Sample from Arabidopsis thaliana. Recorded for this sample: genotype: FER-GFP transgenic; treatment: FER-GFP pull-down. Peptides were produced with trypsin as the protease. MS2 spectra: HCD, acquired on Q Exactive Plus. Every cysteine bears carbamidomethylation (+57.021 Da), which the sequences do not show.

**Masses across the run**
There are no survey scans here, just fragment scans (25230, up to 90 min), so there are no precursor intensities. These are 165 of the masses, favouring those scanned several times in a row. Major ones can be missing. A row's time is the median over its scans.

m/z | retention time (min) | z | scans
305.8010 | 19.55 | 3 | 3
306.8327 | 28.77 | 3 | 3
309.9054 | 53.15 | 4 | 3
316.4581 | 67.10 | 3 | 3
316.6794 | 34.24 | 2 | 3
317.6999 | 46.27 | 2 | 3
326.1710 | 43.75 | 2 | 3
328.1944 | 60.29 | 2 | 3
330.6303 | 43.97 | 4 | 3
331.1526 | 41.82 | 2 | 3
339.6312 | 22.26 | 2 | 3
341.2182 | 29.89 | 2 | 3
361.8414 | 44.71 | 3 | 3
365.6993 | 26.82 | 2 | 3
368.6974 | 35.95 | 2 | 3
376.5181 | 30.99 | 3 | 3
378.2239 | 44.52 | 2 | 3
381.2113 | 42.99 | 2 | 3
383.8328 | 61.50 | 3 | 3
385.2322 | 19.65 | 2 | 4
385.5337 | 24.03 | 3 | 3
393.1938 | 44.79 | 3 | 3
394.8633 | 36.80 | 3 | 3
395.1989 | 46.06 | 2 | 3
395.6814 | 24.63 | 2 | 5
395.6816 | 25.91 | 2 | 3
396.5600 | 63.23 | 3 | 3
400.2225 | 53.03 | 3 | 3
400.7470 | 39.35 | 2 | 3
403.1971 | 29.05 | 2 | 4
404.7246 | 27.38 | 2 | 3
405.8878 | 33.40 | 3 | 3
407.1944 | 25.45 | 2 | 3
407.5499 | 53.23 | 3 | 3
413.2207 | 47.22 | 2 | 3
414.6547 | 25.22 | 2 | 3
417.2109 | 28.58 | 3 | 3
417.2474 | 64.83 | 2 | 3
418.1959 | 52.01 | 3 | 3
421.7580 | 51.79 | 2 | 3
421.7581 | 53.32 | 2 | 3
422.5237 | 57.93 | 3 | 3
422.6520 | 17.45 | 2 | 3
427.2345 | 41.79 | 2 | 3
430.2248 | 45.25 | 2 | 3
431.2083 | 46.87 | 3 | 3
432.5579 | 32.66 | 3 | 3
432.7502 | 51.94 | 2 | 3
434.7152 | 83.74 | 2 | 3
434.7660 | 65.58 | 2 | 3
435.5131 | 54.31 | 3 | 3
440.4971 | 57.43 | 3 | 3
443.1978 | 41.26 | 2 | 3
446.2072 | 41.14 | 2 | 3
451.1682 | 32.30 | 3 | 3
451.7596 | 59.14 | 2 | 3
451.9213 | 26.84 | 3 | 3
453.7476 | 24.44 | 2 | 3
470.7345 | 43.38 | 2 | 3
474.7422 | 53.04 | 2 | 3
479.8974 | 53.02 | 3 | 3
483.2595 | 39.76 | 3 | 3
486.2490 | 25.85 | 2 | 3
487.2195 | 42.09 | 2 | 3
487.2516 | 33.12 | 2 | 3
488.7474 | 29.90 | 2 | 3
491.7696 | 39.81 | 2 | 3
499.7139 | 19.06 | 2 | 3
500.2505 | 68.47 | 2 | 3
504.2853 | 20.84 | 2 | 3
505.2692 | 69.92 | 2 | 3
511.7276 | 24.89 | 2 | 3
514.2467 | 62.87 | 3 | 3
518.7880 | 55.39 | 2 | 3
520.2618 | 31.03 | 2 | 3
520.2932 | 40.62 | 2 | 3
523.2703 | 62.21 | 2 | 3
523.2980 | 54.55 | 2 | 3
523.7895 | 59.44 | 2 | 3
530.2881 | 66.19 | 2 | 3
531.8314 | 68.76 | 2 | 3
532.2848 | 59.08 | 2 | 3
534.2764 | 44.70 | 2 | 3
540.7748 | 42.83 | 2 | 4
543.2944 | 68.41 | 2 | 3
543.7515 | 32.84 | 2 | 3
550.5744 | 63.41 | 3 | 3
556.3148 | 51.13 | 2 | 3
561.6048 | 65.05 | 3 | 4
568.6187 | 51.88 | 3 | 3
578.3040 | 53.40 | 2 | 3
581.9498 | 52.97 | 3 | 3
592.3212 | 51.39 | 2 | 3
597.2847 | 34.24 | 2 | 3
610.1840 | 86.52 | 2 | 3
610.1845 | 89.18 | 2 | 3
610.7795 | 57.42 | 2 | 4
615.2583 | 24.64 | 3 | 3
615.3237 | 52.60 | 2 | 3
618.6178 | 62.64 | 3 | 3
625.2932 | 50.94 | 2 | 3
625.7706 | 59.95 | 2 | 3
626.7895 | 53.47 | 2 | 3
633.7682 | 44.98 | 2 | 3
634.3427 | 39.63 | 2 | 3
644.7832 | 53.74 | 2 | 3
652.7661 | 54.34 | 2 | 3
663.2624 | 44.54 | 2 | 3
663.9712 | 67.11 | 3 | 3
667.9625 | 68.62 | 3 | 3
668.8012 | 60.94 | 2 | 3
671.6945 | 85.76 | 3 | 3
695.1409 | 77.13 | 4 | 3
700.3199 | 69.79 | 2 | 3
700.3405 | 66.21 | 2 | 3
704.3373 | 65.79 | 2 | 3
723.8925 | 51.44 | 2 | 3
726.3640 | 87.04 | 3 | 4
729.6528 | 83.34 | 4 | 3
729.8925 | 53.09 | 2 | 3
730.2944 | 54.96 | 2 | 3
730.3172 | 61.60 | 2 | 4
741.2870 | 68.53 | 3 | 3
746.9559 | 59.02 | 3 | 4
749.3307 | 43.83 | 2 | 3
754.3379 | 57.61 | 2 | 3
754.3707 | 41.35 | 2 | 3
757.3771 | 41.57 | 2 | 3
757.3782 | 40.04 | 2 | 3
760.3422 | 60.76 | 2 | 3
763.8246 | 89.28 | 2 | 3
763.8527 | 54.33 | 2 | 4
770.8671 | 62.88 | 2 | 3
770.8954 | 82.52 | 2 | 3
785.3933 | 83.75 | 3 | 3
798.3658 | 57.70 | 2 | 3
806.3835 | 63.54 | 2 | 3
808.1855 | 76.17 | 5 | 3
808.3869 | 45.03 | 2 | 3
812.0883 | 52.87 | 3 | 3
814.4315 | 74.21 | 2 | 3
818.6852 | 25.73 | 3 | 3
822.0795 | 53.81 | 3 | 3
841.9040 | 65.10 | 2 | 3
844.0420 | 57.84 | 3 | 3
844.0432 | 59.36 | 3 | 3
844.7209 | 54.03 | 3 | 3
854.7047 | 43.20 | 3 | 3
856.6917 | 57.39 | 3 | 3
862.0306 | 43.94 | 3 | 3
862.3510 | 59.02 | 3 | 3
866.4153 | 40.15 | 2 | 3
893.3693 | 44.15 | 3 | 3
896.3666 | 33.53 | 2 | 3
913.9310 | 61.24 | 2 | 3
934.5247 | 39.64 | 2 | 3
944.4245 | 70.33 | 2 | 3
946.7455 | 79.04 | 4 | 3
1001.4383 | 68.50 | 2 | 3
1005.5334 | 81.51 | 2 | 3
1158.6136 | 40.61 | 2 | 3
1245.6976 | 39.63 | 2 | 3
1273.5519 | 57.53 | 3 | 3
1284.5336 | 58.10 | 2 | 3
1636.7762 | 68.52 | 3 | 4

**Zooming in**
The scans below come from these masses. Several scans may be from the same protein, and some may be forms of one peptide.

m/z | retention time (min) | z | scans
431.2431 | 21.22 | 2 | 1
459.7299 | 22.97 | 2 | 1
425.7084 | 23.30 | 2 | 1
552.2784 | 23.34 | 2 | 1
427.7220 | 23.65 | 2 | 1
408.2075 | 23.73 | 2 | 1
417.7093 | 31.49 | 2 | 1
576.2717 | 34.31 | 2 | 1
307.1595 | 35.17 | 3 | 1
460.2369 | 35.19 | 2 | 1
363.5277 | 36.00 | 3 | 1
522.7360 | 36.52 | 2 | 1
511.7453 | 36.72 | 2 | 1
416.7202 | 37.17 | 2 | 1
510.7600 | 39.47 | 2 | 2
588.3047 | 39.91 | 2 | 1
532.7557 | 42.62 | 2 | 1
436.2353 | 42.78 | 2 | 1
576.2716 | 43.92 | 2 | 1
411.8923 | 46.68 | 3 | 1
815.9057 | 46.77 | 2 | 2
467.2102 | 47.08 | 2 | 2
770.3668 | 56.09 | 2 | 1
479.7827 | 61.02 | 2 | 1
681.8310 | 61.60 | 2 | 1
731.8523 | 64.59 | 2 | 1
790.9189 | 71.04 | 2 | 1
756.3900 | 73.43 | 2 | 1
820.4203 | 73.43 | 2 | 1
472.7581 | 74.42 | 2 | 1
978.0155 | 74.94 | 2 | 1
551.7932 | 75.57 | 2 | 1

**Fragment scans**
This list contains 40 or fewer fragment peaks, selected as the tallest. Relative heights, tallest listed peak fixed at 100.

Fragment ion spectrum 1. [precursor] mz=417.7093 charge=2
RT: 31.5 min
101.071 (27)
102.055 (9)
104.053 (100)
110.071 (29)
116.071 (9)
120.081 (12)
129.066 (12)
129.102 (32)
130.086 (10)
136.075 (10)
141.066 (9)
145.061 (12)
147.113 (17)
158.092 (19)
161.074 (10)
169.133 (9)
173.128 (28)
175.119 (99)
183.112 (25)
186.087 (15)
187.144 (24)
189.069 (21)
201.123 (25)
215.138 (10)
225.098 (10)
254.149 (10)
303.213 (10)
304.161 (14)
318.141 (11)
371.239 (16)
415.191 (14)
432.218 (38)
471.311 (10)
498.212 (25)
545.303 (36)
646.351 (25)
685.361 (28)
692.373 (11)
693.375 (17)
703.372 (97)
Peak labels: 101.071 -> imm. Q, 102.055 -> imm. E, 104.053 -> imm. M, 158.092 -> y1-NH3, 161.074 -> a2, 175.119 -> y1, 187.144 -> TL-CO internal, 189.069 -> b2, 215.138 -> TL internal, 304.161 -> y2, 415.191 -> y3-NH3, 432.218 -> y3, 545.303 -> y4, 646.351 -> y5, 685.361 -> y6-H2O, 703.372 -> y6
Candidate: MGTLQER [0.99]
Source protein: ATP synthase subunit beta, chloroplastic (atpB, P19366)

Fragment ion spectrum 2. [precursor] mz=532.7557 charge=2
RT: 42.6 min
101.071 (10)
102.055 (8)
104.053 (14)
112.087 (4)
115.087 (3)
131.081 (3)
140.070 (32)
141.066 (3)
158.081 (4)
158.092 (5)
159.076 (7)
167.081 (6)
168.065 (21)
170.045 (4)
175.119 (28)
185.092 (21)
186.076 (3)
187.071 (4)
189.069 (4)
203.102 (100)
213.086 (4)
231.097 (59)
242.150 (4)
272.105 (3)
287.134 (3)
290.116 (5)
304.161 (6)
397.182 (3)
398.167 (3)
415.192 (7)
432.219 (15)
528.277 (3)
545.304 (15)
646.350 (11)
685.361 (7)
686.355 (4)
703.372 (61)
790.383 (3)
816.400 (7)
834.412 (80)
Against scan 1, the neutral mass is about 230.09 Da heavier. The peaks in common include scan 1's y1, y2, y3, y4, y5 and y6.
Peak labels: 101.071 -> imm. Q, 102.055 -> imm. E, 104.053 -> imm. M, 112.087 -> imm. R-NH3, 131.081 -> GT-CO internal, 141.066 -> GT-H2O internal, 158.092 -> y1-NH3, 159.076 -> GT internal, 175.119 -> y1, 189.069 -> MG internal, 203.102 -> a2, 213.086 -> b2-H2O, 231.097 -> b2, 242.150 -> LQ internal, 272.105 -> MGT-H2O internal, 287.134 -> y2-NH3, 290.116 -> MGT internal, 304.161 -> y2, 415.192 -> y3-NH3, 432.219 -> y3, 528.277 -> y4-NH3, 545.304 -> y4, 646.350 -> y5, 685.361 -> y6-H2O, 703.372 -> y6, 816.400 -> y7-H2O, 834.412 -> y7
Candidate: TEMGTLQER [0.99]
Source protein: ATP synthase subunit beta, chloroplastic (atpB, P19366)

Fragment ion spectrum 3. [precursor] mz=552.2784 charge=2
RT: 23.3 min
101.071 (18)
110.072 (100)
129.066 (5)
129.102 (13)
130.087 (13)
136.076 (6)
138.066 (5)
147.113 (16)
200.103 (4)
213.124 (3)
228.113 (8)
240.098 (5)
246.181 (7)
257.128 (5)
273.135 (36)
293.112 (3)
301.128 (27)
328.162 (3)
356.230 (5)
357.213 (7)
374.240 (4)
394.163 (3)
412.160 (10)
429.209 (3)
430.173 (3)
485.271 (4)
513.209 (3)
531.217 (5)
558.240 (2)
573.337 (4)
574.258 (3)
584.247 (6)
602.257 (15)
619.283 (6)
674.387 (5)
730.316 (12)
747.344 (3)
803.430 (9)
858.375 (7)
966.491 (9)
Peak labels: 101.071 -> imm. Q, 110.072 -> imm. H, 129.102 -> y1-H2O, 130.087 -> y1-NH3, 136.076 -> imm. Y, 147.113 -> y1, 200.103 -> AQ internal, 246.181 -> y2, 273.135 -> a2, 293.112 -> YE internal, 301.128 -> b2, 328.162 -> AQQ internal, 356.230 -> y3-H2O, 357.213 -> y3-NH3, 374.240 -> y3, 394.163 -> YET internal, 412.160 -> b3-H2O, 429.209 -> TAQQ internal, 430.173 -> b3, 485.271 -> y4-NH3, 513.209 -> b4-H2O, 531.217 -> b4, 573.337 -> y5, 574.258 -> a5, 584.247 -> b5-H2O, 602.257 -> b5, 674.387 -> y6, 730.316 -> b6, 803.430 -> y7, 858.375 -> b7, 966.491 -> y8
Candidate: HYETAQQVK [0.99]
Source protein: ATP synthase subunit beta, chloroplastic (atpB, P19366)

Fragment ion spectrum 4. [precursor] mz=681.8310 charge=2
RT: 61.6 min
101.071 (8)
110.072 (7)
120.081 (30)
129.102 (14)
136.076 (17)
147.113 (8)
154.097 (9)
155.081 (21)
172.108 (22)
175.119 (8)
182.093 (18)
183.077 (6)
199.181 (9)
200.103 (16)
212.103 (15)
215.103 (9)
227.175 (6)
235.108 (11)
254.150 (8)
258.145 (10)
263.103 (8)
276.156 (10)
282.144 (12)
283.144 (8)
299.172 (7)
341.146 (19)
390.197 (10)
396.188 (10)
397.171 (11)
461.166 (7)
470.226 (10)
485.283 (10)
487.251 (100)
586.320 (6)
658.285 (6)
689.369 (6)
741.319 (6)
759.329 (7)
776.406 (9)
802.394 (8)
Peak labels: 101.071 -> a1, 120.081 -> imm. F, 129.102 -> y1-H2O, 147.113 -> y1, 172.108 -> a2, 182.093 -> b2-H2O, 183.077 -> b2-NH3, 200.103 -> b2, 212.103 -> PN internal, 215.103 -> VD internal, 235.108 -> DF-CO internal, 258.145 -> y2-H2O, 263.103 -> DF internal, 276.156 -> y2, 282.144 -> b3-NH3, 299.172 -> b3, 341.146 -> PNE internal, 390.197 -> y3, 396.188 -> b4-H2O, 397.171 -> b4-NH3, 470.226 -> y4-NH3, 487.251 -> y4, 586.320 -> y5, 658.285 -> b6-H2O, 759.329 -> b7-H2O, 802.394 -> y7
Candidate: QAVDFDTVPNEK [0.99]
Source protein: 3-oxoacyl-[acyl-carrier-protein] synthase I, chloroplastic (KAS1, P52410)

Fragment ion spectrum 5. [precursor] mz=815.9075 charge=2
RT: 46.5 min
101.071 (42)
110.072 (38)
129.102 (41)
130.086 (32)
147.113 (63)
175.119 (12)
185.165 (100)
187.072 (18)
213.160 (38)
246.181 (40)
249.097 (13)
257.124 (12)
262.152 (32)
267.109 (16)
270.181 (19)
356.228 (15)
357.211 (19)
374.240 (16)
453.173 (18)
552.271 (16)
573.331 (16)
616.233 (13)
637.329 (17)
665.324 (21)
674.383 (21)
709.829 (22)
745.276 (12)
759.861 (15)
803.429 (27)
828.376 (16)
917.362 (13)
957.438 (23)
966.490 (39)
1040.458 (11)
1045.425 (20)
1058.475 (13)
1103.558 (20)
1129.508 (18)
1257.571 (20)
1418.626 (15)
Relative to scan 3, the neutral mass is about 527.26 Da heavier. Recurring here: scan 3's y1, y2, y3, y5, y6, y7 and y8. Moved by the same mass: that scan's b2 to 828.376 (b7 here), b3 to 957.438 (b8 here), b4 to 1058.475 (b9 here), b5 to 1129.508 (b10 here), b6 to 1257.571 (b11 here).
Peak labels: 101.071 -> imm. Q, 110.072 -> imm. H, 129.102 -> y1-H2O, 130.086 -> y1-NH3, 147.113 -> y1, 185.165 -> a2, 187.072 -> GE internal, 213.160 -> b2, 246.181 -> y2, 249.097 -> EH-H2O internal, 257.124 -> QQ internal, 267.109 -> EH internal, 270.181 -> b3, 356.228 -> y3-H2O, 357.211 -> y3-NH3, 374.240 -> y3, 453.173 -> GEEH internal, 552.271 -> y9++, 573.331 -> y5, 637.329 -> a6, 665.324 -> b6, 674.383 -> y6, 709.829 -> y12++, 803.429 -> y7, 828.376 -> b7, 957.438 -> b8, 966.490 -> y8, 1040.458 -> b9-H2O, 1058.475 -> b9, 1103.558 -> y9, 1129.508 -> b10, 1257.571 -> b11
Candidate: IVGEEHYETAQQVK [0.99]
Source protein: ATP synthase subunit beta, chloroplastic (atpB, P19366)

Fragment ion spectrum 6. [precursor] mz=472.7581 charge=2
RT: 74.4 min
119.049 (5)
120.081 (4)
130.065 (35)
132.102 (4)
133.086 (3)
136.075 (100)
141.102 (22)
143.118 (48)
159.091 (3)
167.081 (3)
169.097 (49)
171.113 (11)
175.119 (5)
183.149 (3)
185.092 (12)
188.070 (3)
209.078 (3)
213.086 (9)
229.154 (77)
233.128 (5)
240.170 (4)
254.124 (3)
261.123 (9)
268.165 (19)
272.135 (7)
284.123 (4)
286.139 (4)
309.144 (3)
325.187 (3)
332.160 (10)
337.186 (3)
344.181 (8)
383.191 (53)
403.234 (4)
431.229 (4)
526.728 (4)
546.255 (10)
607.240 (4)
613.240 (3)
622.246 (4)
Peak labels: 132.102 -> y1, 136.075 -> imm. Y, 141.102 -> PA-CO internal, 143.118 -> a2, 169.097 -> PA internal, 171.113 -> b2, 185.092 -> DP-CO internal, 213.086 -> DP internal, 229.154 -> y2, 233.128 -> YP-CO internal, 261.123 -> YP internal, 268.165 -> PAV internal, 286.139 -> AVD internal, 332.160 -> YPA internal, 344.181 -> y3, 383.191 -> PAVD internal, 403.234 -> a4, 431.229 -> b4
Candidate: GIYPAVDPL [0.95]
Source protein: ATP synthase subunit beta, chloroplastic (atpB, P19366) (or a close relative)

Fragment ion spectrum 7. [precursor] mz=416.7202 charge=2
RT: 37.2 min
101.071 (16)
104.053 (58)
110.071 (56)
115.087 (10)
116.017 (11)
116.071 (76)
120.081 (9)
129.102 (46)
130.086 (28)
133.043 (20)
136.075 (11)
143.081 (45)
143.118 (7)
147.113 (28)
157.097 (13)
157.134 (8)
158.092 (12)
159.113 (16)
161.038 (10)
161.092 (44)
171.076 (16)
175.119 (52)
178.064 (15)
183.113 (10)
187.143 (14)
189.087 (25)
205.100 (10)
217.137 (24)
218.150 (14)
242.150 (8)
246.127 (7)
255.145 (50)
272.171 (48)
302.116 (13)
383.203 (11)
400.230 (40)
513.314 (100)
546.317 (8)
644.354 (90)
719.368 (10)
Peak labels: 101.071 -> imm. Q, 104.053 -> imm. M, 158.092 -> y1-NH3, 161.092 -> a2, 171.076 -> b2-H2O, 175.119 -> y1, 189.087 -> b2, 242.150 -> LQ internal, 255.145 -> y2-NH3, 272.171 -> y2, 302.116 -> b3-H2O, 383.203 -> y3-NH3, 400.230 -> y3, 513.314 -> y4, 644.354 -> y5
Candidate: STMLQPR [0.99]
Source protein: ATP synthase subunit beta, chloroplastic (atpB, P19366)

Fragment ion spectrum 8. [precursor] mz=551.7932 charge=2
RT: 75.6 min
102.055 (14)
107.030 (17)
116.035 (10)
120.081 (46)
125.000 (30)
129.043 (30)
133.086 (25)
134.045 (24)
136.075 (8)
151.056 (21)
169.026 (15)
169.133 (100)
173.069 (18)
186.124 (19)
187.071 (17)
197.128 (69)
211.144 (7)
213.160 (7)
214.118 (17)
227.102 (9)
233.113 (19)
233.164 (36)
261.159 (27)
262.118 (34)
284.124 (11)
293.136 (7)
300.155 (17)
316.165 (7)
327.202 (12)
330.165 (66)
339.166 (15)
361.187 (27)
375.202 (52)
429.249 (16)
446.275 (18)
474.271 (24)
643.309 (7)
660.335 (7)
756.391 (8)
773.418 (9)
Peak labels: 102.055 -> imm. E, 116.035 -> y1-H2O, 120.081 -> imm. F, 134.045 -> y1, 233.113 -> y2, 233.164 -> a2, 261.159 -> b2, 284.124 -> GEP internal, 300.155 -> LGE internal, 327.202 -> NVL internal, 330.165 -> y3, 361.187 -> FNV internal, 375.202 -> b3, 446.275 -> a4, 474.271 -> b4, 756.391 -> b7-NH3, 773.418 -> b7
Candidate: IFNVLGEPVD [0.99]
Source protein: ATP synthase subunit beta, chloroplastic (atpB, P19366)

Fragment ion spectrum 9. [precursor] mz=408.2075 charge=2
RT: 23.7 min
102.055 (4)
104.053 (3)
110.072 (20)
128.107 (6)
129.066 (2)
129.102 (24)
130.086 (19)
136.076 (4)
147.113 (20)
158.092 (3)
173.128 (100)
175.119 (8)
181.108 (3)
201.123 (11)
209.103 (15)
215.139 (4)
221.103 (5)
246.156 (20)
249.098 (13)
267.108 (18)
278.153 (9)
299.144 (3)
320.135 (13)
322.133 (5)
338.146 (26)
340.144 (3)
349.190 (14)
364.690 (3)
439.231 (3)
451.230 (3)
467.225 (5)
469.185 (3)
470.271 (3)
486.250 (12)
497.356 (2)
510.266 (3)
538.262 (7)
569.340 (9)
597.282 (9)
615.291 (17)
Peak labels: 102.055 -> imm. E, 104.053 -> imm. M, 110.072 -> imm. H, 129.102 -> y1-H2O, 130.086 -> y1-NH3, 147.113 -> y1, 173.128 -> a2, 181.108 -> HA-CO internal, 201.123 -> b2, 209.103 -> HA internal, 249.098 -> EH-H2O internal, 267.108 -> EH internal, 278.153 -> y2, 299.144 -> y5-H2O++, 320.135 -> EHA-H2O internal, 338.146 -> EHA internal, 340.144 -> HAM internal, 349.190 -> y3, 364.690 -> y6++, 439.231 -> a4, 451.230 -> LEHA internal, 467.225 -> b4, 469.185 -> EHAM internal, 486.250 -> y4, 510.266 -> a5, 538.262 -> b5, 597.282 -> y5-H2O, 615.291 -> y5
Candidate: SLEHAMK [0.99]
Source protein: 3-oxoacyl-[acyl-carrier-protein] synthase I, chloroplastic (KAS1, P52410)

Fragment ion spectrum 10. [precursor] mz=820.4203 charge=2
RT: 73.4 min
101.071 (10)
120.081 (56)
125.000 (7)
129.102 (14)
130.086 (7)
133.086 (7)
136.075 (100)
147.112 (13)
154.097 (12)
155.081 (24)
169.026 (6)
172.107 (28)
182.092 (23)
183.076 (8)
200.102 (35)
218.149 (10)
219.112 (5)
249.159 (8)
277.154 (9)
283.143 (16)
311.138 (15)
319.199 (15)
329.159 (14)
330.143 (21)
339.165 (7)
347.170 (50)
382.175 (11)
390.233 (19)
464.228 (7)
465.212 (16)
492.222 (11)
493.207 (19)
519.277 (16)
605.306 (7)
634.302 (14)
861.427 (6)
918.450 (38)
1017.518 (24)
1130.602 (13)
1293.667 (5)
Peak labels: 101.071 -> a1, 120.081 -> imm. F, 129.102 -> y1-H2O, 130.086 -> y1-NH3, 136.075 -> imm. Y, 147.112 -> y1, 172.107 -> a2, 182.092 -> b2-H2O, 183.076 -> b2-NH3, 200.102 -> b2, 218.149 -> y2, 219.112 -> AF internal, 249.159 -> YL-CO internal, 277.154 -> YL internal, 283.143 -> FY-CO internal, 311.138 -> FY internal, 319.199 -> y3, 329.159 -> b3-H2O, 330.143 -> b3-NH3, 347.170 -> b3, 382.175 -> AFY internal, 390.233 -> y4, 492.222 -> b4-H2O, 493.207 -> b4-NH3, 519.277 -> y5, 605.306 -> b5-H2O, 634.302 -> y6, 861.427 -> y8, 918.450 -> y9, 1017.518 -> y10, 1130.602 -> y11, 1293.667 -> y12
Candidate: QAFYLVGNIDEATAK [0.99]
Source protein: ATP synthase subunit beta, chloroplastic (atpB, P19366)

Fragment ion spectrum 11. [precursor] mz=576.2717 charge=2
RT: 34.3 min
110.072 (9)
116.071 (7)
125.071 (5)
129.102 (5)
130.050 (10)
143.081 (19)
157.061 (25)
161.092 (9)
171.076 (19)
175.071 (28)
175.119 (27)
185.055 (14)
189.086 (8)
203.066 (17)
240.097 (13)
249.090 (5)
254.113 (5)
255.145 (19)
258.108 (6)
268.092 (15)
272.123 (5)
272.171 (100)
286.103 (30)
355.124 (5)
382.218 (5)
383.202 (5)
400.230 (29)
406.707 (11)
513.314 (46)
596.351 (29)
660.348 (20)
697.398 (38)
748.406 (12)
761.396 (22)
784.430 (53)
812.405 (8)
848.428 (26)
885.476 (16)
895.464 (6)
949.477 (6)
Compared with scan 7, the neutral mass is about 319.10 Da heavier. Shared peaks include scan 7's y1, y2, y3 and y4.
Peak labels: 161.092 -> ST-CO internal, 171.076 -> ST-H2O internal, 175.071 -> a2, 175.119 -> y1, 185.055 -> b2-H2O, 189.086 -> ST internal, 203.066 -> b2, 249.090 -> TM[Oxidation] internal, 255.145 -> y2-NH3, 272.171 -> y2, 286.103 -> b3-H2O, 382.218 -> y3-H2O, 383.202 -> y3-NH3, 400.230 -> y3, 513.314 -> y4, 596.351 -> y5-CH4SO, 660.348 -> y5, 697.398 -> y6-CH4SO, 761.396 -> y6, 784.430 -> y7-CH4SO, 848.428 -> y7, 885.476 -> y8-CH4SO, 949.477 -> y8
Candidate: DSTSTM[Oxidation]LQPR [0.99]
Source protein: ATP synthase subunit beta, chloroplastic (atpB, P19366)

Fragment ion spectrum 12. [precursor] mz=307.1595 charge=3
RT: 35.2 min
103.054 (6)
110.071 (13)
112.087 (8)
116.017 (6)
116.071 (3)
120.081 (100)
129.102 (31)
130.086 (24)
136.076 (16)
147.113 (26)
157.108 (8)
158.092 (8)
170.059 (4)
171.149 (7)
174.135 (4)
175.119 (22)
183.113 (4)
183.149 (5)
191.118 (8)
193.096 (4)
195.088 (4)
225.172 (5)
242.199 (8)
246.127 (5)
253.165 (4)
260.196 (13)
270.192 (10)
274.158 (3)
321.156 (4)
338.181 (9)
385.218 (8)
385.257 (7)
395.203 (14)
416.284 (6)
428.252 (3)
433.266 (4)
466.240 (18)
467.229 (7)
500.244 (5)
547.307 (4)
Peak labels: 112.087 -> imm. R-NH3, 129.102 -> y1-H2O, 130.086 -> y1-NH3, 147.113 -> y1, 242.199 -> a2, 253.165 -> b2-NH3, 260.196 -> y2, 270.192 -> b2, 385.218 -> b3, 500.244 -> b4
Candidate: RLDDCLK [0.99]
Source protein: 3-oxoacyl-[acyl-carrier-protein] synthase I, chloroplastic (KAS1, P52410)

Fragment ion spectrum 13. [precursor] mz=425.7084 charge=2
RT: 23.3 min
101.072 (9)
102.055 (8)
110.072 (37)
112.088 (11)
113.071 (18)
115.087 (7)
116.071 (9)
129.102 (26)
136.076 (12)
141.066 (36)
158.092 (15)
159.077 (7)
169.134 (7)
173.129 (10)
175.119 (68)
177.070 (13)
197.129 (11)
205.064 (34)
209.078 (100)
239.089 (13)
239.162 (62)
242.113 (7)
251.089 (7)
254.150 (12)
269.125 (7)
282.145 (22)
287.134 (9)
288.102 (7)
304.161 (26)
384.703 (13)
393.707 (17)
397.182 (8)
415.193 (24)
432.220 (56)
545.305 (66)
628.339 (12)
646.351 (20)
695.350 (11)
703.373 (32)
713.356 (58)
Relative to scan 1, the neutral mass is about 16.00 Da heavier. Recurring here: that scan's y1, y2, y3, y4, y5 and y6. Moved by the same mass: scan 1's b2 to 205.064.
Peak labels: 101.072 -> imm. Q, 102.055 -> imm. E, 112.088 -> imm. R-NH3, 141.066 -> b2-CH4SO, 158.092 -> y1-NH3, 159.077 -> GT internal, 175.119 -> y1, 177.070 -> a2, 205.064 -> b2, 242.113 -> b3-CH4SO, 287.134 -> y2-NH3, 288.102 -> b3-H2O, 304.161 -> y2, 393.707 -> prec-CH4SO++, 415.193 -> y3-NH3, 432.220 -> y3, 545.305 -> y4, 628.339 -> y5-H2O, 646.351 -> y5, 703.373 -> y6
Candidate: M[Oxidation]GTLQER [0.99]
Source protein: ATP synthase subunit beta, chloroplastic (atpB, P19366)

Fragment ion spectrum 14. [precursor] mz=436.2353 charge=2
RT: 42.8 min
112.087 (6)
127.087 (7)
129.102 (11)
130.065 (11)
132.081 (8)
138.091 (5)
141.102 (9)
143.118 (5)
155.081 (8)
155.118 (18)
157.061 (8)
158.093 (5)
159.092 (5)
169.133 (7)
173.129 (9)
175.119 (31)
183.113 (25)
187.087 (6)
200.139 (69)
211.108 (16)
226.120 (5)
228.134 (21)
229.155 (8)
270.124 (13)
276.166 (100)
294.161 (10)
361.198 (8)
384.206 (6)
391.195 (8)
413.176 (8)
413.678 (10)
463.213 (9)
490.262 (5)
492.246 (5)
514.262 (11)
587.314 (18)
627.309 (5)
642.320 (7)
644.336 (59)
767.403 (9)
Peak labels: 112.087 -> imm. R-NH3, 127.087 -> GP-CO internal, 155.081 -> GP internal, 158.093 -> y1-NH3, 175.119 -> y1, 200.139 -> a2, 211.108 -> b2-NH3, 228.134 -> b2, 276.166 -> y2, 294.161 -> y5++, 391.195 -> y3, 490.262 -> y4, 587.314 -> y5, 627.309 -> y6-NH3, 644.336 -> y6
Candidate: NLGPVDTR [0.99]
Source protein: ATP synthase subunit beta, chloroplastic (atpB, P19366)

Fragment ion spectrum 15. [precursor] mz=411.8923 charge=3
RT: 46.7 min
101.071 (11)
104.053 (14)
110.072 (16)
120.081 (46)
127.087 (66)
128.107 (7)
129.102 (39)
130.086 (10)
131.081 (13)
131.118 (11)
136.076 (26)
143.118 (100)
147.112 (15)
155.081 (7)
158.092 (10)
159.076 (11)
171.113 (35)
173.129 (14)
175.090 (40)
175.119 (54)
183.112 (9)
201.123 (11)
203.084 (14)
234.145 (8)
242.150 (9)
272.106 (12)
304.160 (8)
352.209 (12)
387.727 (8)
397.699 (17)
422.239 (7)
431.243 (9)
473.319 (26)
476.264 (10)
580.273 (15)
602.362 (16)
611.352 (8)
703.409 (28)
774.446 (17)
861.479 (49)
Peak labels: 104.053 -> imm. M, 131.081 -> SA-CO internal, 143.118 -> a2, 158.092 -> y1-NH3, 159.076 -> SA internal, 171.113 -> b2, 175.090 -> AM-CO internal, 175.119 -> y1, 203.084 -> AM internal, 242.150 -> b3, 352.209 -> y6++, 387.727 -> y7++, 422.239 -> y8-H2O++, 431.243 -> y8++, 473.319 -> y4, 602.362 -> y5, 703.409 -> y6, 774.446 -> y7, 861.479 -> y8
Candidate: AVAMSATEGLKR [0.99]
Source protein: ATP synthase subunit beta, chloroplastic (atpB, P19366)

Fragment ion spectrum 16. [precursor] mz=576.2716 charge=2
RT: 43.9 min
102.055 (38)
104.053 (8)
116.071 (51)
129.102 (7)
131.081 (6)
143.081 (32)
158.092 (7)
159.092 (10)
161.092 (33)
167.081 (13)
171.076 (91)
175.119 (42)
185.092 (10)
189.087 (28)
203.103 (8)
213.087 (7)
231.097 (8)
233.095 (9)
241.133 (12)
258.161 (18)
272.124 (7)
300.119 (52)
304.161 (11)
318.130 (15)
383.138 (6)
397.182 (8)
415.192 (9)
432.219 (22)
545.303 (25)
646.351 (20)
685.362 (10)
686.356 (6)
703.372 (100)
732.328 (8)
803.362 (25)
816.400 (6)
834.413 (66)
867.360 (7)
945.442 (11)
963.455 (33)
Relative to scan 2, the neutral mass is about 87.03 Da heavier. Recurring here: scan 2's y1, y2, y3, y4, y5, y6 and y7. Shifted by that mass: that scan's b2 to 318.130 (b3 here).
Peak labels: 102.055 -> imm. E, 104.053 -> imm. M, 158.092 -> y1-NH3, 161.092 -> a2, 171.076 -> b2-H2O, 175.119 -> y1, 189.087 -> b2, 203.103 -> TE-CO internal, 213.087 -> TE-H2O internal, 231.097 -> TE internal, 300.119 -> b3-H2O, 304.161 -> y2, 318.130 -> b3, 415.192 -> y3-NH3, 432.219 -> y3, 545.303 -> y4, 646.351 -> y5, 685.362 -> y6-H2O, 703.372 -> y6, 816.400 -> y7-H2O, 834.413 -> y7, 945.442 -> y8-H2O, 963.455 -> y8
Candidate: STEMGTLQER [0.99]
Source protein: ATP synthase subunit beta, chloroplastic (atpB, P19366)

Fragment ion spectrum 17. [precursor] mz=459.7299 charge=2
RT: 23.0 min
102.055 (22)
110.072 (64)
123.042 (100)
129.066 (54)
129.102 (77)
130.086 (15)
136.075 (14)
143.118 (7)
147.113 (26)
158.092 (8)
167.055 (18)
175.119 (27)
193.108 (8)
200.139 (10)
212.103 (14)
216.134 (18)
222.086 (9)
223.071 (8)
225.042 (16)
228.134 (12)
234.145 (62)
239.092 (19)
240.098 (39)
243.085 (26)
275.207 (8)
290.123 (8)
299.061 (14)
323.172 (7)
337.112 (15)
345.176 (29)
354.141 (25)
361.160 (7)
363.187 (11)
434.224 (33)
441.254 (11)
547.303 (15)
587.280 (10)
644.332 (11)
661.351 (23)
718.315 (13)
Peak labels: 102.055 -> a1, 129.102 -> y1-H2O, 130.086 -> y1-NH3, 147.113 -> y1, 216.134 -> y2-H2O, 234.145 -> y2, 240.098 -> b2-H2O, 345.176 -> y3-H2O, 354.141 -> b3-H2O, 363.187 -> y3, 434.224 -> y4, 547.303 -> y5, 661.351 -> y6
Candidate: EQNLAESK [0.50] / EQNIAESK [0.50]
The sequence fits with Ile and with Leu.
Source protein: ATP synthase subunit beta, chloroplastic (atpB, P19366)

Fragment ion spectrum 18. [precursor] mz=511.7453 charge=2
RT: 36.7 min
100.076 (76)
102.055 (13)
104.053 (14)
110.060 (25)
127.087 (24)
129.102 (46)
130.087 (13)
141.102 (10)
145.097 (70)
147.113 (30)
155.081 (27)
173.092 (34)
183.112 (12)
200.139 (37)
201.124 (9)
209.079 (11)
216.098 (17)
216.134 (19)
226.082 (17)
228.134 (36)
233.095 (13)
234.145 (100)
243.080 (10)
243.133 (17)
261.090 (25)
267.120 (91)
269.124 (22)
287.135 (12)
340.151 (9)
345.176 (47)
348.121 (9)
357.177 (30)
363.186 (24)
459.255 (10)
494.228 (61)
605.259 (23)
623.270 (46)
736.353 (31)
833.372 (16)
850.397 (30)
Peak labels: 102.055 -> imm. E, 104.053 -> imm. M, 129.102 -> y1-H2O, 130.087 -> y1-NH3, 145.097 -> a2, 147.113 -> y1, 155.081 -> b2-H2O, 173.092 -> b2, 200.139 -> NL-CO internal, 216.098 -> TN internal, 216.134 -> y2-H2O, 228.134 -> NL internal, 233.095 -> EM-CO internal, 234.145 -> y2, 243.080 -> EM-H2O internal, 243.133 -> LE internal, 261.090 -> EM internal, 269.124 -> b3-H2O, 287.135 -> b3, 345.176 -> y3-H2O, 348.121 -> MES internal, 357.177 -> NLE internal, 363.186 -> y3, 494.228 -> y4, 605.259 -> y5-H2O, 623.270 -> y5, 736.353 -> y6, 833.372 -> y7-NH3, 850.397 -> y7
Candidate: ATNLEMESK [0.99]
Source protein: ATP synthase subunit beta, chloroplastic (atpB, P19366)

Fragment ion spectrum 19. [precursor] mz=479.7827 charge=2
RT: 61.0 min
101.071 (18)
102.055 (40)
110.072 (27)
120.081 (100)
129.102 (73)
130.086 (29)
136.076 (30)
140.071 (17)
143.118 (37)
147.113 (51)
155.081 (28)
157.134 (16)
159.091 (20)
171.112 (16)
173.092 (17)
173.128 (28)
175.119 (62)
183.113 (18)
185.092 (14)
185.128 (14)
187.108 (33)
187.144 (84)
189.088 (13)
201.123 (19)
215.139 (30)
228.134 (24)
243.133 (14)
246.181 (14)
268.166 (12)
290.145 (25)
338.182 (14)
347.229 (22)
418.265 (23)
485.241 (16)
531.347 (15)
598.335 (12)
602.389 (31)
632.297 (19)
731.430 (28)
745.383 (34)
Peak labels: 102.055 -> imm. E, 129.102 -> y1-H2O, 130.086 -> y1-NH3, 147.113 -> y1, 228.134 -> b3, 246.181 -> y2, 347.229 -> y3, 418.265 -> y4, 531.347 -> y5, 602.389 -> y6, 731.430 -> y7
Candidate: GGLEAIATVK [0.99]
Source protein: 3-oxoacyl-[acyl-carrier-protein] synthase I, chloroplastic (KAS1, P52410)

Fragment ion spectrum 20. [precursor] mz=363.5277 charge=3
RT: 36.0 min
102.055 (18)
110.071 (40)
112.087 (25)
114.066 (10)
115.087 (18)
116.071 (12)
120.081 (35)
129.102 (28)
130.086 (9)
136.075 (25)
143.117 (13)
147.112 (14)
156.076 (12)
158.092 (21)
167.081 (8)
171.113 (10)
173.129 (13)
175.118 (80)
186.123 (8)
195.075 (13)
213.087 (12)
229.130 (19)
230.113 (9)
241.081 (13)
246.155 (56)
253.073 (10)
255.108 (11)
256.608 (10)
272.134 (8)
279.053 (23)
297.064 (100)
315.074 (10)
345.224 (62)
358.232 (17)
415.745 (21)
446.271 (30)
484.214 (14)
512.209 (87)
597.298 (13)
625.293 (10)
Peak labels: 102.055 -> a1, 112.087 -> imm. R-NH3, 143.117 -> VA-CO internal, 158.092 -> y1-NH3, 171.113 -> VA internal, 175.118 -> y1, 229.130 -> y2-NH3, 241.081 -> b2-H2O, 246.155 -> y2, 256.608 -> b4-H2O++, 272.134 -> DR internal, 345.224 -> y3, 358.232 -> y6++, 415.745 -> y7++, 446.271 -> y4, 512.209 -> b4-H2O, 625.293 -> b5-H2O
Candidate: EEDRLTVAR [0.99]
Source protein: ATP synthase subunit beta, chloroplastic (atpB, P19366)

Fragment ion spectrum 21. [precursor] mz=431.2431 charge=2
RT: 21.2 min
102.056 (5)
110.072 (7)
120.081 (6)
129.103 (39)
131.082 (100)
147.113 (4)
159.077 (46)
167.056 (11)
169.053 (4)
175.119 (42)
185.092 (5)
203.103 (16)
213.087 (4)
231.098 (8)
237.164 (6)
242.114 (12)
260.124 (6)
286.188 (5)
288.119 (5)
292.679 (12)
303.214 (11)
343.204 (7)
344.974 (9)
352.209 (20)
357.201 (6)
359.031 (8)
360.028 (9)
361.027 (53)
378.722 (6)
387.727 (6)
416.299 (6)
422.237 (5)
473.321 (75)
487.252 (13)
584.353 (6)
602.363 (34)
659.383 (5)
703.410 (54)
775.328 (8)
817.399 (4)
Against scan 15, this peptide measures about 372.18 Da lighter. Recurring here: scan 15's y1, y4, y5, y6, y6++ and y7++.
Peak labels: 102.056 -> imm. E, 131.082 -> a2, 159.077 -> b2, 175.119 -> y1, 203.103 -> TE-CO internal, 213.087 -> TE-H2O internal, 231.098 -> TE internal, 237.164 -> y4++, 242.114 -> b3-H2O, 260.124 -> b3, 286.188 -> y2-NH3, 288.119 -> TEG internal, 292.679 -> y5-H2O++, 303.214 -> y2, 343.204 -> y6-H2O++, 352.209 -> y6++, 378.722 -> y7-H2O++, 387.727 -> y7++, 416.299 -> y3, 422.237 -> prec-H2O++, 473.321 -> y4, 584.353 -> y5-H2O, 602.363 -> y5, 703.410 -> y6
Candidate: SATEGLKR [0.99]
Source protein: ATP synthase subunit beta, chloroplastic (atpB, P19366)

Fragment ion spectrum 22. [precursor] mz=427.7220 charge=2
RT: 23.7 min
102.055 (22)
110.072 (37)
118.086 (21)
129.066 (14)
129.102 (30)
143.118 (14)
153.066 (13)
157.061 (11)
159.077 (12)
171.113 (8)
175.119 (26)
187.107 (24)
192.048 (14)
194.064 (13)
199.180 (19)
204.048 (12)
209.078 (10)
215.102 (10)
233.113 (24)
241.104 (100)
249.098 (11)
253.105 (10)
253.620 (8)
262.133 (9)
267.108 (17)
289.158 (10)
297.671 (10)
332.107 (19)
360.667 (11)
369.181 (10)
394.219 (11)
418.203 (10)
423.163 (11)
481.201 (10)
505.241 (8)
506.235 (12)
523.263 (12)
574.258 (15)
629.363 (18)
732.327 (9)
Peak labels: 102.055 -> imm. E, 110.072 -> imm. H, 118.086 -> y1, 215.102 -> y2-H2O, 233.113 -> y2, 253.620 -> b4-NH3++, 262.133 -> b4++, 360.667 -> b6-NH3++, 369.181 -> b6++, 394.219 -> b3, 481.201 -> HEVD internal, 506.235 -> b4-NH3, 523.263 -> b4
Candidate: KQHEVDV [0.90]
Source protein: 3-oxoacyl-[acyl-carrier-protein] synthase I, chloroplastic (KAS1, P52410)

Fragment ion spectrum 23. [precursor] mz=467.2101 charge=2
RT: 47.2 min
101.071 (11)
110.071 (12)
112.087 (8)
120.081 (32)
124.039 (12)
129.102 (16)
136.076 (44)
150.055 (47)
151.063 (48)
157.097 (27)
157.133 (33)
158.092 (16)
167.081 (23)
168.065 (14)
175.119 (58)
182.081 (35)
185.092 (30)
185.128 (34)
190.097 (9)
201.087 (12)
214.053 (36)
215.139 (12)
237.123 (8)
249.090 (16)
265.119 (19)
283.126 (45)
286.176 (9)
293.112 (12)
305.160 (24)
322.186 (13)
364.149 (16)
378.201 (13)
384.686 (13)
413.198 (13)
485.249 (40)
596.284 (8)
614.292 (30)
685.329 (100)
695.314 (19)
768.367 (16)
Peak labels: 112.087 -> imm. R-NH3, 120.081 -> imm. F, 136.076 -> imm. Y, 158.092 -> y1-NH3, 175.119 -> y1, 185.092 -> b2-CH4SO, 249.090 -> b2, 305.160 -> y2-NH3, 322.186 -> y2, 364.149 -> AEY internal, 485.249 -> y3, 596.284 -> y4-H2O, 614.292 -> y4, 685.329 -> y5, 768.367 -> y6-CH4SO
Candidate: TM[Oxidation]AEYFR [0.99]
Source protein: ATP synthase subunit beta, chloroplastic (atpB, P19366)

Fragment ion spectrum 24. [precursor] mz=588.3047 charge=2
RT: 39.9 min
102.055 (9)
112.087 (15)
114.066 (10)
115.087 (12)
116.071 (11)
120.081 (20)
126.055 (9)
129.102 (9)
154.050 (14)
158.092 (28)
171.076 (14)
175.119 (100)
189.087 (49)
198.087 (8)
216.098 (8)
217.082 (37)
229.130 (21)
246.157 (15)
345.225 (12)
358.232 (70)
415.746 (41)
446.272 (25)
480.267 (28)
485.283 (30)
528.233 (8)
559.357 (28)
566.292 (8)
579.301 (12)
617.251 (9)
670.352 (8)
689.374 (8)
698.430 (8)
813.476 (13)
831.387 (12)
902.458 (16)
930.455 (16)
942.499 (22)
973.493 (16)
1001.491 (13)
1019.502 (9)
Compared with scan 20, the neutral mass is about 87.03 Da heavier. Shared peaks include that scan's y1, y2, y3, y4, y6++ and y7++.
Peak labels: 102.055 -> imm. E, 112.087 -> imm. R-NH3, 158.092 -> y1-NH3, 175.119 -> y1, 189.087 -> a2, 217.082 -> b2, 229.130 -> y2-NH3, 246.157 -> y2, 345.225 -> y3, 358.232 -> y6++, 415.746 -> y7++, 446.272 -> y4, 480.267 -> y8++, 559.357 -> y5, 579.301 -> prec-H2O++, 617.251 -> b5, 698.430 -> y6-NH3, 831.387 -> b7, 902.458 -> a8, 930.455 -> b8, 942.499 -> y8-NH3, 973.493 -> a9, 1001.491 -> b9
Candidate: SEEDRLTVAR [0.99]
Source protein: ATP synthase subunit beta, chloroplastic (atpB, P19366)

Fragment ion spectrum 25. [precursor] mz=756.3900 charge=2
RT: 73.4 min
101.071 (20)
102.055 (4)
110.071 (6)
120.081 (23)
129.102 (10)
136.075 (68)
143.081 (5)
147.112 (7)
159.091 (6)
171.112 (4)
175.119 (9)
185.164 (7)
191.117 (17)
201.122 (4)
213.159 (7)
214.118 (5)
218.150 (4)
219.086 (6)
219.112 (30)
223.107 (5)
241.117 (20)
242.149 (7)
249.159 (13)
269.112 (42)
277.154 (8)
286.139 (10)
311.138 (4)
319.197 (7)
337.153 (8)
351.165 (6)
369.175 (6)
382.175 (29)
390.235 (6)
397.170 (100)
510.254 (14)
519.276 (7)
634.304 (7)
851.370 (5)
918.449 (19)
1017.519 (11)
Against scan 10, the neutral mass is about 128.06 Da lighter. Recurring here: scan 10's y1, y2, y3, y4, y5, y6, y9 and y10. Moved by the same mass: scan 10's b3 to 219.112 (b2 here).
Peak labels: 102.055 -> imm. E, 120.081 -> imm. F, 129.102 -> y1-H2O, 136.075 -> imm. Y, 147.112 -> y1, 185.164 -> LV-CO internal, 191.117 -> a2, 201.122 -> y2-NH3, 213.159 -> LV internal, 218.150 -> y2, 219.112 -> b2, 249.159 -> YL-CO internal, 277.154 -> YL internal, 311.138 -> FY internal, 319.197 -> y3, 382.175 -> b3, 390.235 -> y4, 519.276 -> y5, 634.304 -> y6, 918.449 -> y9, 1017.519 -> y10
Candidate: AFYLVGNIDEATAK [0.99]
Source protein: ATP synthase subunit beta, chloroplastic (atpB, P19366)

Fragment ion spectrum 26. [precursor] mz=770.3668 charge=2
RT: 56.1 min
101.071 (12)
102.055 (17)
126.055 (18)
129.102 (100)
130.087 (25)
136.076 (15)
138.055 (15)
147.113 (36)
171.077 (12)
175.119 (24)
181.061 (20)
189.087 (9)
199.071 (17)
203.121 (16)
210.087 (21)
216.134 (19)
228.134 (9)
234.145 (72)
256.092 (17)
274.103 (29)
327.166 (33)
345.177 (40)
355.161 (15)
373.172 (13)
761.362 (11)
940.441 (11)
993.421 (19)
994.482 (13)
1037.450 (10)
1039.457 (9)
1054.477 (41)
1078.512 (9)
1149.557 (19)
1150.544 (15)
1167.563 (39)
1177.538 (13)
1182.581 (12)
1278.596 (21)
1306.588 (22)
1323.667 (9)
Peak labels: 101.071 -> imm. Q, 102.055 -> a1, 129.102 -> y1-H2O, 130.087 -> y1-NH3, 147.113 -> y1, 189.087 -> a2, 199.071 -> b2-H2O, 216.134 -> y2-H2O, 228.134 -> IN internal, 234.145 -> y2, 256.092 -> b3-H2O, 274.103 -> b3, 345.177 -> y3-H2O, 355.161 -> b4-H2O, 373.172 -> b4, 761.362 -> prec-H2O++, 940.441 -> y8, 993.421 -> b9, 1037.450 -> y9-NH3, 1054.477 -> y9, 1149.557 -> y10-H2O, 1150.544 -> y10-NH3, 1167.563 -> y10, 1177.538 -> b11, 1278.596 -> a12, 1306.588 -> b12
Candidate: ESGVINEQNLAESK plus a sodium ion in place of a proton (+21.982 Da), site not determined [0.45] / ESGVINEQNIAESK with a sodium ion in place of a proton (+21.982 Da); the site is not settled [0.45]
The sequence fits with Ile and with Leu.
Source protein: ATP synthase subunit beta, chloroplastic (atpB, P19366)

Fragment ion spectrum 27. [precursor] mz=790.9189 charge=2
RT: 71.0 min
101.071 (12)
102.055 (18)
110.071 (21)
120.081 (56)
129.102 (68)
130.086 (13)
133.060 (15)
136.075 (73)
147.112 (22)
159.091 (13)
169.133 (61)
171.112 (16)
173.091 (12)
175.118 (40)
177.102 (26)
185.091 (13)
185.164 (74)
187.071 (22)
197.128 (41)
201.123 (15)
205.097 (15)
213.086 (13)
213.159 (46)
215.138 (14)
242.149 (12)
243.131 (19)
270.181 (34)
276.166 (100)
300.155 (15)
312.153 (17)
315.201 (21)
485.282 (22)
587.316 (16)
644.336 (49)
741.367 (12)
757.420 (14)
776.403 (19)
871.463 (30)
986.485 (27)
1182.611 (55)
Compared with scan 14, the neutral mass is about 709.37 Da heavier. Recurring here: that scan's y1, y2, y5 and y6.
Peak labels: 102.055 -> imm. E, 169.133 -> PV-CO internal, 171.112 -> LG internal, 175.118 -> y1, 185.164 -> a2, 187.071 -> GE internal, 197.128 -> PV internal, 213.159 -> b2, 270.181 -> b3, 276.166 -> y2, 300.155 -> LGE internal, 312.153 -> PVD internal, 587.316 -> y5, 644.336 -> y6, 757.420 -> y7, 871.463 -> y8, 986.485 -> y9, 1182.611 -> y11
Candidate: VLGEPVDNLGPVDTR [0.99]
Source protein: ATP synthase subunit beta, chloroplastic (atpB, P19366)

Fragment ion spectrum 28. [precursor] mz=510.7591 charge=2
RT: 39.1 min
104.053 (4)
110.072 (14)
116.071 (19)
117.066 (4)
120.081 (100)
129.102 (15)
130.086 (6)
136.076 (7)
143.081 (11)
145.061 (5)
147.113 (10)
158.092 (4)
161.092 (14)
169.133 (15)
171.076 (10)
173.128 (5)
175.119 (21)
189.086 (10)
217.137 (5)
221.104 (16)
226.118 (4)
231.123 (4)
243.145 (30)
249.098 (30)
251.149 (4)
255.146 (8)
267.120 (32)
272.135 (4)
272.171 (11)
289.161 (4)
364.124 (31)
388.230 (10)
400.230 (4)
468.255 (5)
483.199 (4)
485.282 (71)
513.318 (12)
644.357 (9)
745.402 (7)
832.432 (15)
Against scan 7, this peptide measures about 188.08 Da heavier. The peaks in common include that scan's b2, y1, y2, y3, y4 and y5.
Peak labels: 104.053 -> imm. M, 158.092 -> y1-NH3, 161.092 -> a2, 171.076 -> b2-H2O, 175.119 -> y1, 189.086 -> b2, 255.146 -> y2-NH3, 272.171 -> y2, 400.230 -> y3, 513.318 -> y4, 644.357 -> y5, 745.402 -> y6, 832.432 -> y7
Candidate: STSTMLQPR [0.99]
Source protein: ATP synthase subunit beta, chloroplastic (atpB, P19366)

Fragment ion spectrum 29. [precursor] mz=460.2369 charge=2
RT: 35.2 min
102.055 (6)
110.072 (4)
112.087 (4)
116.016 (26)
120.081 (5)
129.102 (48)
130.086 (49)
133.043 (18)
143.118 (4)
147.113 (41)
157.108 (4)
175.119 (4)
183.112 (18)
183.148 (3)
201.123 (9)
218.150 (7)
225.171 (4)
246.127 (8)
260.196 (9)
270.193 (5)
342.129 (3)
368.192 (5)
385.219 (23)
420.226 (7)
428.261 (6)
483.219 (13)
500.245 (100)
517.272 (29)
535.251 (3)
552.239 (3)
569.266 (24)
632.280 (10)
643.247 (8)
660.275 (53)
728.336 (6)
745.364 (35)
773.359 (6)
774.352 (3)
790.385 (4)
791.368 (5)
Same neutral mass as scan 12, at another charge and at about the same time. Recurring here: scan 12's b2, b3, b4, y1 and y2.
Peak labels: 112.087 -> imm. R-NH3, 129.102 -> y1-H2O, 130.086 -> y1-NH3, 133.043 -> imm. C(cam), 147.113 -> y1, 260.196 -> y2, 270.193 -> b2, 368.192 -> b3-NH3, 385.219 -> b3, 420.226 -> y3, 483.219 -> b4-NH3, 500.245 -> b4, 535.251 -> y4, 632.280 -> a5, 643.247 -> b5-NH3, 660.275 -> b5, 745.364 -> a6, 773.359 -> b6
Candidate: RLDDCLK [0.99]
Source protein: 3-oxoacyl-[acyl-carrier-protein] synthase I, chloroplastic (KAS1, P52410)

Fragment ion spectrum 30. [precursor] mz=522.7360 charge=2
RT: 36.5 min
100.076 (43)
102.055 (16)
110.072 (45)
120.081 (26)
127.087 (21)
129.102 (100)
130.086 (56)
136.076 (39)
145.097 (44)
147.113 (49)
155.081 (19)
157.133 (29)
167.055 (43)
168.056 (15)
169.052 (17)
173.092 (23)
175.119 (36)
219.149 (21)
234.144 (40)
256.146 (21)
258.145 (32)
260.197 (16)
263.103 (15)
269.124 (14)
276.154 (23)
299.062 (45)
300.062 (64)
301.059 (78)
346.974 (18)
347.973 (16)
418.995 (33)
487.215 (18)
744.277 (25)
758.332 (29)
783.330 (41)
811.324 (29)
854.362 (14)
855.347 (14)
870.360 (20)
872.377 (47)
Against scan 18, this peptide measures about 21.98 Da heavier. The peaks in common include that scan's b2, y1 and y2. Moved by the same mass: scan 18's y6 to 758.332, y7 to 872.377.
Peak labels: 102.055 -> imm. E, 129.102 -> y1-H2O, 130.086 -> y1-NH3, 145.097 -> a2, 147.113 -> y1, 155.081 -> b2-H2O, 173.092 -> b2, 234.144 -> y2, 269.124 -> b3-H2O, 487.215 -> y8++, 758.332 -> y6, 783.330 -> a7, 811.324 -> b7, 854.362 -> y7-H2O, 855.347 -> y7-NH3, 872.377 -> y7
Candidate: ATNLEMESK + a sodium ion in place of a proton (+21.982 Da) (site open) [0.90]
Source protein: ATP synthase subunit beta, chloroplastic (atpB, P19366)

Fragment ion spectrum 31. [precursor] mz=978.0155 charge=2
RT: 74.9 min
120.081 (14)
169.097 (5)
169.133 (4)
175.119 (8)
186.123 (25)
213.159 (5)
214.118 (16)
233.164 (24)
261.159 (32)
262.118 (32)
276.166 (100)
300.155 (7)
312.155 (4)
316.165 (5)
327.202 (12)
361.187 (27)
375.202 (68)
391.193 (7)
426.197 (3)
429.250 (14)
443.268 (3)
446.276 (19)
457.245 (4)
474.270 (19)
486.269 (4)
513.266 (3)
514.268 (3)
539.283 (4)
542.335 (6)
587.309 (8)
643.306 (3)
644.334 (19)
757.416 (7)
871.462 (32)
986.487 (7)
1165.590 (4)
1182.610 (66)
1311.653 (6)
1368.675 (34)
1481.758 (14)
Relative to scan 27, this peptide measures about 374.19 Da heavier. The peaks in common include scan 27's y1, y2, y5, y6, y7, y8, y9 and y11.
Peak labels: 120.081 -> imm. F, 175.119 -> y1, 186.123 -> NV-CO internal, 213.159 -> VL internal, 214.118 -> NV internal, 233.164 -> a2, 261.159 -> b2, 262.118 -> FN internal, 276.166 -> y2, 300.155 -> LGE internal, 312.155 -> PVD internal, 327.202 -> NVL internal, 361.187 -> FNV internal, 375.202 -> b3, 391.193 -> y3, 426.197 -> PVDN internal, 446.276 -> a4, 457.245 -> b4-NH3, 474.270 -> b4, 539.283 -> PVDNL internal, 587.309 -> y5, 644.334 -> y6, 757.416 -> y7, 871.462 -> y8, 986.487 -> y9, 1165.590 -> y11-NH3, 1182.610 -> y11, 1311.653 -> y12, 1368.675 -> y13, 1481.758 -> y14
Candidate: IFNVLGEPVDNLGPVDTR [0.99]
Source protein: ATP synthase subunit beta, chloroplastic (atpB, P19366)

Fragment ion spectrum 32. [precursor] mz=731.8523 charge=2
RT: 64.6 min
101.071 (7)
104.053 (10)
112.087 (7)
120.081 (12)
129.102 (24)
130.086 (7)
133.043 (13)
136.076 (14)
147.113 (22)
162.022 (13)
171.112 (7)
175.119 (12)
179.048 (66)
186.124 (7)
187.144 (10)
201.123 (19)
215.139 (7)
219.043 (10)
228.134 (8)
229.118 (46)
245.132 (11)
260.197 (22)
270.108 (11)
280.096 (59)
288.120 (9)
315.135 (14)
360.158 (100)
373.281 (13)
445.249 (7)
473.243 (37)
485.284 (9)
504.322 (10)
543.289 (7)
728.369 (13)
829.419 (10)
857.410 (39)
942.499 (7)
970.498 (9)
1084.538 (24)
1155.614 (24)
Peak labels: 101.071 -> imm. Q, 112.087 -> imm. R-NH3, 133.043 -> imm. C(cam), 179.048 -> y1, 280.096 -> y2, 543.289 -> b5, 728.369 -> b7, 829.419 -> a8, 857.410 -> b8, 942.499 -> a9, 970.498 -> b9, 1084.538 -> b10
Candidate: GRDTLGQEINVTC [0.99]
Source protein: ATP synthase subunit beta, chloroplastic (atpB, P19366)

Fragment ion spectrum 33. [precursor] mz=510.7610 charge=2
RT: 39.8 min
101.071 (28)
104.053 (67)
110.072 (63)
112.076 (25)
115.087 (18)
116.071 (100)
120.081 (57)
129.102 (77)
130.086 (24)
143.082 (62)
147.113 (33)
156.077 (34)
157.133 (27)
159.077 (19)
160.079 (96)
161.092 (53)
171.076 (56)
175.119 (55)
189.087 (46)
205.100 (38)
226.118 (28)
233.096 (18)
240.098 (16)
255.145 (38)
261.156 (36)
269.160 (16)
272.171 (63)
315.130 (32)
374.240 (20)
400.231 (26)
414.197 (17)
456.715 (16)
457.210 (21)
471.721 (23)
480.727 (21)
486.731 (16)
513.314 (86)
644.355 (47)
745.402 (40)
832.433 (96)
Same precursor as scan 28. Recurring here: that scan's b2, y1, y2, y3, y4, y5, y6 and y7.
Peak labels: 101.071 -> imm. Q, 104.053 -> imm. M, 161.092 -> a2, 171.076 -> b2-H2O, 175.119 -> y1, 189.087 -> b2, 205.100 -> TM-CO internal, 226.118 -> QP internal, 233.096 -> TM internal, 255.145 -> y2-NH3, 272.171 -> y2, 400.231 -> y3, 513.314 -> y4, 644.355 -> y5, 745.402 -> y6, 832.433 -> y7
Candidate: STSTMLQPR [0.99]
Source protein: ATP synthase subunit beta, chloroplastic (atpB, P19366)

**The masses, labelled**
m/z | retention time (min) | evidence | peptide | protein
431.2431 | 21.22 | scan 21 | SATEGLKR | atpB
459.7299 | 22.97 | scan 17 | EQNLAESK (I or L uncertain) | atpB
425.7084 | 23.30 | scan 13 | M[Oxidation]GTLQER | atpB
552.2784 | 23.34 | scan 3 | HYETAQQVK | atpB
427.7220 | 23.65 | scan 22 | KQHEVDV | KAS1
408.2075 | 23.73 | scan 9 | SLEHAMK | KAS1
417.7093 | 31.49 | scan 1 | MGTLQER | atpB
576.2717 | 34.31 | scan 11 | DSTSTM[Oxidation]LQPR | atpB
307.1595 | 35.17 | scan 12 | RLDDCLK | KAS1
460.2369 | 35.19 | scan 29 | RLDDCLK | KAS1
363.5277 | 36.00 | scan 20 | EEDRLTVAR | atpB
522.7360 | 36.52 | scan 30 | ATNLEMESK with a sodium ion in place of a proton (+21.982 Da) (unlocalised) | atpB
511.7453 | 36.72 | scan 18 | ATNLEMESK | atpB
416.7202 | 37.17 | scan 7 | STMLQPR | atpB
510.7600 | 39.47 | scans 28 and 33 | STSTMLQPR | atpB
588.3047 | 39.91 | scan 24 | SEEDRLTVAR | atpB
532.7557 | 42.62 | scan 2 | TEMGTLQER | atpB
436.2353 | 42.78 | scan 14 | NLGPVDTR | atpB
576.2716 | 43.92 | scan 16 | STEMGTLQER | atpB
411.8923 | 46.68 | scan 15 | AVAMSATEGLKR | atpB
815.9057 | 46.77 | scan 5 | IVGEEHYETAQQVK | atpB
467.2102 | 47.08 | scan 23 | TM[Oxidation]AEYFR | atpB
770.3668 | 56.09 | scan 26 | ESGVINEQNLAESK plus a sodium ion in place of a proton (+21.982 Da), site not determined (I or L uncertain) | atpB
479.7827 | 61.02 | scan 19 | GGLEAIATVK | KAS1
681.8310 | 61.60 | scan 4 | QAVDFDTVPNEK | KAS1
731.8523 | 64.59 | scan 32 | GRDTLGQEINVTC | atpB
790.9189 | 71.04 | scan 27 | VLGEPVDNLGPVDTR | atpB
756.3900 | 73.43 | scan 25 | AFYLVGNIDEATAK | atpB
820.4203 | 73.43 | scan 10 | QAFYLVGNIDEATAK | atpB
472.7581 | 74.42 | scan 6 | GIYPAVDPL | atpB (or a close relative)
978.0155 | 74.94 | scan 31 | IFNVLGEPVDNLGPVDTR | atpB
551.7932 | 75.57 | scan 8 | IFNVLGEPVD | atpB

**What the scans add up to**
- Scans 1, 2, 3, 5, 6, 7, 8, 10, 11, 13, 14, 15, 16, 17, 18, 20, 21, 23, 24, 25, 26, 27, 28, 30, 31, 32 and 33: 24 peptides of ATP synthase subunit beta, chloroplastic (atpB, P19366). These scans cover residues 51-63, 76-87, 110-127, 218-231, 255-261, 303-312, 360-392, 414-423 and 472-495 of its 498 residues. 1 of the peptides could also come from a close relative.
- Scans 4, 9, 12, 19, 22 and 29: 5 peptides of 3-oxoacyl-[acyl-carrier-protein] synthase I, chloroplastic (KAS1, P52410). These scans cover residues 127-133, 303-309, 406-415 and 433-451 of its 473 residues.